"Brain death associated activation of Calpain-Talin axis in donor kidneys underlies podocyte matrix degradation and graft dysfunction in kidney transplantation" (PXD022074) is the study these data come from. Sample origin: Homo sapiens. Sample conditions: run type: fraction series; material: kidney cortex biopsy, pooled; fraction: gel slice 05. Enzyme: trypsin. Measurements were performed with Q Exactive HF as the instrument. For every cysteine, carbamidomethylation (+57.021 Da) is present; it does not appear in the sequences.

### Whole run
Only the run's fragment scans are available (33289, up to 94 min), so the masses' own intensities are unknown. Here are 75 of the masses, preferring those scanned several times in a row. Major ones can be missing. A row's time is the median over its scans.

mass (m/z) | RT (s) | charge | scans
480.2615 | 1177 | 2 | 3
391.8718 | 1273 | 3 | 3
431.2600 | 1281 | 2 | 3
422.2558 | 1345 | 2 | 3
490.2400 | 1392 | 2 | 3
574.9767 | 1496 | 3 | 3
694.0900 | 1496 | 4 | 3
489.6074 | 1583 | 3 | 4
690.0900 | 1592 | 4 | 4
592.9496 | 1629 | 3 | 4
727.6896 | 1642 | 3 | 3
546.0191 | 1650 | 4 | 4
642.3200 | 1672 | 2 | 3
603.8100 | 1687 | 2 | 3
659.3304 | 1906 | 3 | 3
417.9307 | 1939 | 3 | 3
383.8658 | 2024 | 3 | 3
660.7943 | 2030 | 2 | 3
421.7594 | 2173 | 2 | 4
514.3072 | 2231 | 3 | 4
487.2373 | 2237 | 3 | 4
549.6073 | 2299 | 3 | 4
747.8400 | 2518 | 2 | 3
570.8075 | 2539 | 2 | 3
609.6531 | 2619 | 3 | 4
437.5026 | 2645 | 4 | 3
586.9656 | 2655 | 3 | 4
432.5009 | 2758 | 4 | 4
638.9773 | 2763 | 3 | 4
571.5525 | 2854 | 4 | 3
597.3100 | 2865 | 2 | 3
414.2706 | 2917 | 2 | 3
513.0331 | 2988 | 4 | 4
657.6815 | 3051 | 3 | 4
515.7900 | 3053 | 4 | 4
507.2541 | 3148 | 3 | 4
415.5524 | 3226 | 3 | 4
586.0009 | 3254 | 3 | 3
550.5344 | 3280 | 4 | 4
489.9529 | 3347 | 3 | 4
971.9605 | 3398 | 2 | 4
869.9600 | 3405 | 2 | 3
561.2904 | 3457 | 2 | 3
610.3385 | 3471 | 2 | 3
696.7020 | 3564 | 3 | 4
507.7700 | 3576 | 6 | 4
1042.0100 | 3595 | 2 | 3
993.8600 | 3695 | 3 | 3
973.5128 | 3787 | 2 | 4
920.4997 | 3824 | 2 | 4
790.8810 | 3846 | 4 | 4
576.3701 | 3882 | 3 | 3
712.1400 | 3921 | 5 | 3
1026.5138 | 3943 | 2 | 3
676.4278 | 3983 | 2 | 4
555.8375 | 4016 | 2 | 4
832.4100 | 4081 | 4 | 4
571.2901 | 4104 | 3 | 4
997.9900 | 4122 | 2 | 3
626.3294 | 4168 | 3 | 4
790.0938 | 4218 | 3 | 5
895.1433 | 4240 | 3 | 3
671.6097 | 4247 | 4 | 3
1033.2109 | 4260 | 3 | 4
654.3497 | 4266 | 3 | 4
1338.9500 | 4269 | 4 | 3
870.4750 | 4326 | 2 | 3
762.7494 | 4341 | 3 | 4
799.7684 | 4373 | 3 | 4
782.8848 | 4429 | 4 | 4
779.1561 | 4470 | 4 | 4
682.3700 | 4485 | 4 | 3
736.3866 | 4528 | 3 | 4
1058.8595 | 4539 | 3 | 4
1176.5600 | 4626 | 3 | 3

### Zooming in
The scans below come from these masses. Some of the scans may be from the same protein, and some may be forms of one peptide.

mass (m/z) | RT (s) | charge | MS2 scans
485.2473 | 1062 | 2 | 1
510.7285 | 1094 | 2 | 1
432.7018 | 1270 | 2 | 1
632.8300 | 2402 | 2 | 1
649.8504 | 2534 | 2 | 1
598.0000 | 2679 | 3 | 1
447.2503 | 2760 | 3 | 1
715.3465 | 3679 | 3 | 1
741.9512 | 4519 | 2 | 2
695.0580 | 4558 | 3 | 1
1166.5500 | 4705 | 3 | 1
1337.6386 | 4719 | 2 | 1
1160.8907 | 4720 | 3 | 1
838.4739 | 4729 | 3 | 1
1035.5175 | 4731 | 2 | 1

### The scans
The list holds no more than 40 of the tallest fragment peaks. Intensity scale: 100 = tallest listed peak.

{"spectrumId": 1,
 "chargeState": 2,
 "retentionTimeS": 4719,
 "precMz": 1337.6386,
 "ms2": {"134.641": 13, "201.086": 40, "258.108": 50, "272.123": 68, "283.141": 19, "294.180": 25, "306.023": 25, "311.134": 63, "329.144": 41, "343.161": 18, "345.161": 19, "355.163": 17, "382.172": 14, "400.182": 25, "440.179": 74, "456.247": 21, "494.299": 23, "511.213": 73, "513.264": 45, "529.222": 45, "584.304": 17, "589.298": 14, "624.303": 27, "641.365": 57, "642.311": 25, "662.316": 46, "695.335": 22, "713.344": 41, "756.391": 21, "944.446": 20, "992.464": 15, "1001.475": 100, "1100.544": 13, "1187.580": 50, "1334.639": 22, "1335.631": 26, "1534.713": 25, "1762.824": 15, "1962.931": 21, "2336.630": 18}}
ID: EGAAEALAAGADIAEFSVGGMDFSLFK 98%
From: UDP-glucose:glycoprotein glucosyltransferase 1 (UGGT1, Q9NYU2)
Identified fragments: 294.180 = y2 | 494.299 = y4 | 641.365 = y5 | 756.391 = y6 | 944.446 = y8 | 1001.475 = y9 | 1100.544 = y10 | 1187.580 = y11 | 1334.639 = y12 | 1534.713 = y14 | 1762.824 = y16 | 258.108 = b3 | 329.144 = b4 | 529.222 = b6 | 642.311 = b7 | 713.344 = b8 | 311.134 = b4-H2O | 440.179 = b5-H2O | 511.213 = b6-H2O | 624.303 = b7-H2O | 695.335 = b8-H2O | 201.086 = int. AE | 272.123 = int. AAE | 343.161 = int. AAEA | 1335.631 = y12 isotope

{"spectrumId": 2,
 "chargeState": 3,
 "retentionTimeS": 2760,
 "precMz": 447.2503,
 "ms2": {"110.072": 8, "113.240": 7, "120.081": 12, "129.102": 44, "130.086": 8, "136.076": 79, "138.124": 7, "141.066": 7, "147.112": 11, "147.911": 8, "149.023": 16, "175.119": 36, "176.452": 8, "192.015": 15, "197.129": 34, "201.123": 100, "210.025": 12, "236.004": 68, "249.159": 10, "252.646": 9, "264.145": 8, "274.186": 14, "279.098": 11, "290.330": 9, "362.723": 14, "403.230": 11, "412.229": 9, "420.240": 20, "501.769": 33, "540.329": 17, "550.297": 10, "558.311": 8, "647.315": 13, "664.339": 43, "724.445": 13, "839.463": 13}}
ID: [Gln->pyro-Glu]-QLLYDAIKHQK 99%
From: UDP-glucose:glycoprotein glucosyltransferase 1 (UGGT1, Q9NYU2)
Identified fragments: 147.112 = y1 | 412.229 = y3 | 540.329 = y4 | 724.445 = y6 | 362.723 = y6^2 | 839.463 = y7 | 420.240 = y7^2 | 501.769 = y8^2 | 558.311 = y9^2 | 129.102 = y1-H2O | 130.086 = y1-NH3 | 197.129 = a2 | 110.072 = imm H | 136.076 = imm Y

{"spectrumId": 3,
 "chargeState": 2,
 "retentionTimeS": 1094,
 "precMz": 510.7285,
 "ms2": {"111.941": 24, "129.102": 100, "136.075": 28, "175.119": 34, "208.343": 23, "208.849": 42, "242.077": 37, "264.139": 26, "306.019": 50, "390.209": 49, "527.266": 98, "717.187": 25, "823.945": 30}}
ID: GDSAYHSQR 80%; else none of these 20%
From: Receptor tyrosine-protein kinase erbB-3 (ERBB3, P21860), if the peptide is right
Identified fragments: 175.119 = y1 | 390.209 = y3 | 527.266 = y4 | 264.139 = y4^2 | 242.077 = b3-H2O | 136.075 = imm Y

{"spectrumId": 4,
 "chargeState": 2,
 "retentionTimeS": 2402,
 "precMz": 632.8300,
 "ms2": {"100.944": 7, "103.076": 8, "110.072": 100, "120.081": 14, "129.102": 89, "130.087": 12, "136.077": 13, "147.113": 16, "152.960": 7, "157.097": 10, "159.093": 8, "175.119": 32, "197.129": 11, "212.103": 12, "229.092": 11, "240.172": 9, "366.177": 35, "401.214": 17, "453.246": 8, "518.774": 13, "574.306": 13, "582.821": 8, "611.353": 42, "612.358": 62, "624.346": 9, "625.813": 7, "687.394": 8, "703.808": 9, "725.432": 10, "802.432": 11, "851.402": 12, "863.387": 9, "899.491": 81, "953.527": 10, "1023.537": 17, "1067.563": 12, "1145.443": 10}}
ID: DLHPDLEGQLK 99%
From: UDP-glucose:glycoprotein glucosyltransferase 1 (UGGT1, Q9NYU2)
Identified fragments: 147.113 = y1 | 687.394 = y6 | 802.432 = y7 | 899.491 = y8 | 518.774 = y9^2 | 366.177 = b3 | 129.102 = y1-H2O | 130.087 = y1-NH3 | 110.072 = imm H

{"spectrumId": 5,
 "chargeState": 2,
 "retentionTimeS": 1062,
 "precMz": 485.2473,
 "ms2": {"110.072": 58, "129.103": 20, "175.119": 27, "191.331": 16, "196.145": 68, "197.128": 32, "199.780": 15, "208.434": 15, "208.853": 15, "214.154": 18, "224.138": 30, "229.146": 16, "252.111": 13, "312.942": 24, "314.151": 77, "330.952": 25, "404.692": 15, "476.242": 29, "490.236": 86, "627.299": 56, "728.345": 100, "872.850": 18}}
ID: QLTHNSNR 98%
From: Unconventional myosin-VIIb (MYO7B, Q6PIF6)
Identified fragments: 175.119 = y1 | 490.236 = y4 | 627.299 = y5 | 314.151 = y5^2 | 728.345 = y6 | 224.138 = b2-H2O | 214.154 = a2 | 476.242 = p-H2O^2 | 252.111 = int. HN | 110.072 = imm H

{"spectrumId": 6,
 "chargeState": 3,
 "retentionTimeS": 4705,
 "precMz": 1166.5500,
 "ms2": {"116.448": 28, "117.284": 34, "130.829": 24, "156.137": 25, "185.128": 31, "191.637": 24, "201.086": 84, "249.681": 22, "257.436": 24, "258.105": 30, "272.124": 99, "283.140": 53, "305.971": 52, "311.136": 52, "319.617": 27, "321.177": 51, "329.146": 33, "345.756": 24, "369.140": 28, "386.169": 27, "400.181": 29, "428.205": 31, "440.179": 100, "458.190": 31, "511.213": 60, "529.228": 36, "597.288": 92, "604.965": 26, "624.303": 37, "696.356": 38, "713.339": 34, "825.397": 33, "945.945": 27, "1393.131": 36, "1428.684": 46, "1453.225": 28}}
ID: EGAAEALAAGADIAEFSVGGM[Oxidation]DFSLFKEVFESSK as its M+1 isotope 90%
From: UDP-glucose:glycoprotein glucosyltransferase 1 (UGGT1, Q9NYU2)
Identified fragments: 321.177 = y3 | 597.288 = y5 | 696.356 = y6 | 825.397 = y7 | 258.105 = b3 | 329.146 = b4 | 458.190 = b5 | 529.228 = b6 | 713.339 = b8 | 311.136 = b4-H2O | 440.179 = b5-H2O | 511.213 = b6-H2O | 624.303 = b7-H2O | 185.128 = int. AL | 201.086 = int. AE | 272.124 = int. AAE

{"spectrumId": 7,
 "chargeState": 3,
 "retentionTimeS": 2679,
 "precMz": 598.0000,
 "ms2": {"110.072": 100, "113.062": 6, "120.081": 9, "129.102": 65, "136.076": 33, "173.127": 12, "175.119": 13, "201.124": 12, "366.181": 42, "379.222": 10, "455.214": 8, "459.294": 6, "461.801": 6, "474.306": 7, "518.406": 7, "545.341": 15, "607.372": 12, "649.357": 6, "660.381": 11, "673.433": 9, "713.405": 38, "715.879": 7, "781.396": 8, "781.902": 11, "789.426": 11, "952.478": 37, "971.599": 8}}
ID: DLHPDLEGQLKELRK as its M+1 isotope 90%
From: UDP-glucose:glycoprotein glucosyltransferase 1 (UGGT1, Q9NYU2)
Identified fragments: 545.341 = y4 | 673.433 = y5 | 971.599 = y8 | 607.372 = y10^2 | 713.405 = y12^2 | 366.181 = b3 | 129.102 = y1-H2O | 201.124 = a2 | 455.214 = int. PDLE | 110.072 = imm H

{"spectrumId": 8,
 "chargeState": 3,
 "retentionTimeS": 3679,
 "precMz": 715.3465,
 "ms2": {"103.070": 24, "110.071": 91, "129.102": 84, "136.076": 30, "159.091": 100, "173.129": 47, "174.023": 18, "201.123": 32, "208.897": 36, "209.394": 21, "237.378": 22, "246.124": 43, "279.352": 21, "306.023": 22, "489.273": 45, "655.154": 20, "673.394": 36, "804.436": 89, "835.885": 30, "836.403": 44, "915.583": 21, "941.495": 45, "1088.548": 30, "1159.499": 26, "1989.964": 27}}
ID: ISSWSSGSTYFHMALGSLGR 90%
From: Unconventional myosin-VIIb (MYO7B, Q6PIF6)
Identified fragments: 489.273 = y5 | 673.394 = y7 | 804.436 = y8 | 941.495 = y9 | 1088.548 = y10 | 835.885 = y16^2 | 201.123 = b2 | 173.129 = a2 | 110.071 = imm H | 136.076 = imm Y | 159.091 = imm W

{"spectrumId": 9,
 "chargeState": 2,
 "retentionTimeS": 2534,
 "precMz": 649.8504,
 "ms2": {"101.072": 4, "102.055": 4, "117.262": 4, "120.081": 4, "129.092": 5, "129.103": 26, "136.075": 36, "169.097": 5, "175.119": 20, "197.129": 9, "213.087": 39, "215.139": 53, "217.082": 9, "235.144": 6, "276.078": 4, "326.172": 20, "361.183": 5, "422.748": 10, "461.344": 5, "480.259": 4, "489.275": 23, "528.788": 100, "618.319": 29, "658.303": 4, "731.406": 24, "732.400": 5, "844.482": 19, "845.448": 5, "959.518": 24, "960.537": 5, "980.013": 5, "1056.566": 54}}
ID: EIPDLLEKGER 99%
From: Receptor tyrosine-protein kinase erbB-2 (ERBB2, P04626) (or a close relative)
Identified fragments: 175.119 = y1 | 361.183 = y3 | 489.275 = y4 | 618.319 = y5 | 731.406 = y6 | 844.482 = y7 | 422.748 = y7^2 | 959.518 = y8 | 480.259 = y8^2 | 1056.566 = y9 | 528.788 = y9^2 | 102.055 = a1 | 215.139 = a2 | 213.087 = int. PD | 326.172 = int. IPD

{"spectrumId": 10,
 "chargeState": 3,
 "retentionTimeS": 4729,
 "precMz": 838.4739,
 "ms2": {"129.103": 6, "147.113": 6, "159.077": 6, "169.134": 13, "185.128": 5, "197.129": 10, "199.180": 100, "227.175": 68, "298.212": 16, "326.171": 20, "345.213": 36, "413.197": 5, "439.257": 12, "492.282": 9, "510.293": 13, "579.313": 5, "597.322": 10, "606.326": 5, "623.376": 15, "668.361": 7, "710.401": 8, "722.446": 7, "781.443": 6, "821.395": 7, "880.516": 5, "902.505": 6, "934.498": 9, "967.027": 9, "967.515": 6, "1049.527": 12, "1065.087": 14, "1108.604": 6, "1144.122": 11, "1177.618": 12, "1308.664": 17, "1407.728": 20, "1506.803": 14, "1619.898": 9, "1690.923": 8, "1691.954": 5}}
ID: ILASPVELALVVMKDLSQNFPTK 99%
From: UDP-glucose:glycoprotein glucosyltransferase 1 (UGGT1, Q9NYU2)
Identified fragments: 147.113 = y1 | 345.213 = y3 | 492.282 = y4 | 606.326 = y5 | 934.498 = y8 | 1049.527 = y9 | 1177.618 = y10 | 1308.664 = y11 | 1407.728 = y12 | 1506.803 = y13 | 1619.898 = y14 | 1690.923 = y15 | 902.505 = y16^2 | 967.027 = y17^2 | 1065.087 = y19^2 | 1108.604 = y20^2 | 1144.122 = y21^2 | 227.175 = b2 | 298.212 = b3 | 710.401 = b7 | 129.103 = y1-H2O | 199.180 = a2 | 159.077 = int. AS | 169.134 = int. PV-CO | 185.128 = int. LA | 197.129 = int. PV | 326.171 = int. PVE | 439.257 = int. PVEL | 510.293 = int. PVELA | 623.376 = int. PVELAL

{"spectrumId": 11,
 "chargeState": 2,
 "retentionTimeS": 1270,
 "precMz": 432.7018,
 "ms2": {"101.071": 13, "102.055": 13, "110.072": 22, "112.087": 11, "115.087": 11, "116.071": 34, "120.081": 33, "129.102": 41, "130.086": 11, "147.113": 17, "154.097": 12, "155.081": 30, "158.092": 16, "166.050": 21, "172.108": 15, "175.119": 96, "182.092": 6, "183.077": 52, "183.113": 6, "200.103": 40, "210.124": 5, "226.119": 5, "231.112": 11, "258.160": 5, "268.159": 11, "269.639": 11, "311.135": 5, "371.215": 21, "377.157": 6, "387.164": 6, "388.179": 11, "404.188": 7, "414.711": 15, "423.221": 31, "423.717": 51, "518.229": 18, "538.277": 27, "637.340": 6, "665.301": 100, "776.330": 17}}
ID: AQFNNDR 98%
From: Unconventional myosin-VIIb (MYO7B, Q6PIF6)
Identified fragments: 175.119 = y1 | 404.188 = y3 | 518.229 = y4 | 665.301 = y5 | 200.103 = b2 | 158.092 = y1-NH3 | 387.164 = y3-NH3 | 776.330 = y6-NH3 | 388.179 = y6-H2O^2 | 182.092 = b2-H2O | 183.077 = b2-NH3 | 172.108 = a2 | 101.071 = imm Q | 112.087 = imm R-NH3 | 120.081 = imm F

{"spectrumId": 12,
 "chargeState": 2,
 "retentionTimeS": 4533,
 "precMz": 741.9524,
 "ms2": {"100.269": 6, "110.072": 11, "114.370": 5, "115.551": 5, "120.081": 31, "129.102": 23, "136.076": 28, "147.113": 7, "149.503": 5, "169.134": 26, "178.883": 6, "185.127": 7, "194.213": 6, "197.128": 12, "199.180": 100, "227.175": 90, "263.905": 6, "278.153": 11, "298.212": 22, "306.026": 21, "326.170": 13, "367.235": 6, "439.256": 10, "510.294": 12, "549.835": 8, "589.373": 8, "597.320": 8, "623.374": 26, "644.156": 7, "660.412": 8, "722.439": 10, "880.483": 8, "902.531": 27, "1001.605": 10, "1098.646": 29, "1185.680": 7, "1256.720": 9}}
Relative to scan 10, the neutral mass is about 1030.51 Da lighter. Shared peaks include that scan's b2, b3 and y1. Moved by the same mass, divided by the ion's charge: scan 10's y11 to 278.153 (y2 here), y15 to 660.412 (y6 here), y19^2 to 549.835 (y10^2 here).
ID: ILASPVELALVVMK 99%
From: UDP-glucose:glycoprotein glucosyltransferase 1 (UGGT1, Q9NYU2)
Identified fragments: 147.113 = y1 | 278.153 = y2 | 589.373 = y5 | 660.412 = y6 | 902.531 = y8 | 1001.605 = y9 | 1098.646 = y10 | 549.835 = y10^2 | 1185.680 = y11 | 1256.720 = y12 | 227.175 = b2 | 298.212 = b3 | 129.102 = y1-H2O | 367.235 = b4-H2O | 199.180 = a2 | 169.134 = int. PV-CO | 185.127 = int. LA | 197.128 = int. PV | 326.170 = int. PVE | 439.256 = int. PVEL | 510.294 = int. PVELA | 623.374 = int. PVELAL

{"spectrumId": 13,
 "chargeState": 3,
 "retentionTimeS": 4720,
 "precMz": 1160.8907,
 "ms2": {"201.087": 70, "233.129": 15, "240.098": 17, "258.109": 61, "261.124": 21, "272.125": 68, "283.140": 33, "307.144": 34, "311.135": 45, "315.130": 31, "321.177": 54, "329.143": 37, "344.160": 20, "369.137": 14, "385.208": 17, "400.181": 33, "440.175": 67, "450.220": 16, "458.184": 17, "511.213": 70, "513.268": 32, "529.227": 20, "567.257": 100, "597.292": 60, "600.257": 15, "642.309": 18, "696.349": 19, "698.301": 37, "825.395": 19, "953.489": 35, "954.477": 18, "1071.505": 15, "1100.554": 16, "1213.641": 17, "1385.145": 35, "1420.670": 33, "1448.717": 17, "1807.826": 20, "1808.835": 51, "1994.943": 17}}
Against scan 1, the neutral mass is about 806.39 Da heavier. The peaks in common include scan 1's b3, b4, b6 and b7. Shifted by that mass: scan 1's y2 to 1100.554 (y9 here), y9 to 1807.826 (y16 here).
ID: EGAAEALAAGADIAEFSVGGMDFSLFKEVFESSK 90%
From: UDP-glucose:glycoprotein glucosyltransferase 1 (UGGT1, Q9NYU2)
Identified fragments: 321.177 = y3 | 450.220 = y4 | 597.292 = y5 | 696.349 = y6 | 825.395 = y7 | 953.489 = y8 | 1100.554 = y9 | 1213.641 = y10 | 1807.826 = y16 | 258.109 = b3 | 329.143 = b4 | 458.184 = b5 | 529.227 = b6 | 642.309 = b7 | 240.098 = b3-H2O | 311.135 = b4-H2O | 440.175 = b5-H2O | 511.213 = b6-H2O | 201.087 = int. AE | 272.125 = int. AAE | 315.130 = int. AGAD | 385.208 = int. AEAL

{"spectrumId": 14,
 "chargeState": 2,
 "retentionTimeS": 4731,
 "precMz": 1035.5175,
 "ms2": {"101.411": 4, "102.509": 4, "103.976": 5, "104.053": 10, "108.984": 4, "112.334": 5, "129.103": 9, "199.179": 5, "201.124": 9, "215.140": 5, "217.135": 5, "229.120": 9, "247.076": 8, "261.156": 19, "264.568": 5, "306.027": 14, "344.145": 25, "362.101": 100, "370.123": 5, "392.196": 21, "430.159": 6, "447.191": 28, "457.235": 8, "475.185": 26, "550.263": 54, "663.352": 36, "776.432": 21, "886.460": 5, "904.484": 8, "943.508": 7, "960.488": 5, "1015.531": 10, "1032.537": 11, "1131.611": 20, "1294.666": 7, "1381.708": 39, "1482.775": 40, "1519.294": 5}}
ID: MDDLLTSYVQQLLSAMNK 99%
From: Unconventional myosin-VIIb (MYO7B, Q6PIF6)
Identified fragments: 261.156 = y2 | 392.196 = y3 | 550.263 = y5 | 663.352 = y6 | 776.432 = y7 | 904.484 = y8 | 1032.537 = y9 | 1131.611 = y10 | 1294.666 = y11 | 1381.708 = y12 | 1482.775 = y13 | 247.076 = b2 | 362.101 = b3 | 475.185 = b4 | 129.103 = y1-H2O | 1015.531 = y9-NH3 | 447.191 = a4 | 201.124 = int. LS | 215.140 = int. LT | 229.120 = int. DL | 344.145 = int. DDL | 104.053 = imm M

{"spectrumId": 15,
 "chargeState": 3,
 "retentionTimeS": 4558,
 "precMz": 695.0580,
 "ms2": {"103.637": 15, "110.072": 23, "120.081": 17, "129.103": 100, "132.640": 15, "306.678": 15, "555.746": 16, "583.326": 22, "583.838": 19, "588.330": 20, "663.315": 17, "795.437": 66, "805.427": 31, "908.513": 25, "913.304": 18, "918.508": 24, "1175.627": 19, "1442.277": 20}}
ID: LREEGPIIKEISDLMLAR 60%; else none of these 40%
From: Rho guanine nucleotide exchange factor 11 (ARHGEF11, O15085), if the peptide is right
Identified fragments: 805.427 = y7 | 918.508 = y8 | 1175.627 = y10 | 588.330 = y10^2 | 795.437 = b7 | 908.513 = b8 | 583.326 = b10^2

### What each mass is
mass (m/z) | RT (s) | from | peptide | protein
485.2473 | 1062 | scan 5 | QLTHNSNR | MYO7B
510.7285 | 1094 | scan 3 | GDSAYHSQR (uncertain) | ERBB3, if the peptide is right
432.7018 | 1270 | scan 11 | AQFNNDR | MYO7B
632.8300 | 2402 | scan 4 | DLHPDLEGQLK | UGGT1
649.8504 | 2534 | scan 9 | EIPDLLEKGER | ERBB2 (or a close relative)
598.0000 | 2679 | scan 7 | DLHPDLEGQLKELRK as its M+1 isotope | UGGT1
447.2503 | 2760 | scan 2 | [Gln->pyro-Glu]-QLLYDAIKHQK | UGGT1
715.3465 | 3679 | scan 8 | ISSWSSGSTYFHMALGSLGR | MYO7B
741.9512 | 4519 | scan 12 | ILASPVELALVVMK | UGGT1
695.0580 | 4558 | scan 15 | LREEGPIIKEISDLMLAR (uncertain) | ARHGEF11, if the peptide is right
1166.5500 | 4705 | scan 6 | EGAAEALAAGADIAEFSVGGM[Oxidation]DFSLFKEVFESSK as its M+1 isotope | UGGT1
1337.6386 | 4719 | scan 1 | EGAAEALAAGADIAEFSVGGMDFSLFK | UGGT1
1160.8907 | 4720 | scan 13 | EGAAEALAAGADIAEFSVGGMDFSLFKEVFESSK | UGGT1
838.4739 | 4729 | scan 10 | ILASPVELALVVMKDLSQNFPTK | UGGT1
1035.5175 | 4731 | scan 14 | MDDLLTSYVQQLLSAMNK | MYO7B

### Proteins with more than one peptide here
- Scans 1, 2, 4, 6, 7, 10, 12 and 13: 7 peptides of UDP-glucose:glycoprotein glucosyltransferase 1 (UGGT1, Q9NYU2). These scans cover residues 292-306, 334-356, 776-786 and 836-869 of its 1555 residues.
- Scans 5, 8, 11 and 14: 4 peptides of Unconventional myosin-VIIb (MYO7B, Q6PIF6). These scans cover residues 1717-1724, 1941-1947, 2054-2073 and 2087-2104 of its 2116 residues.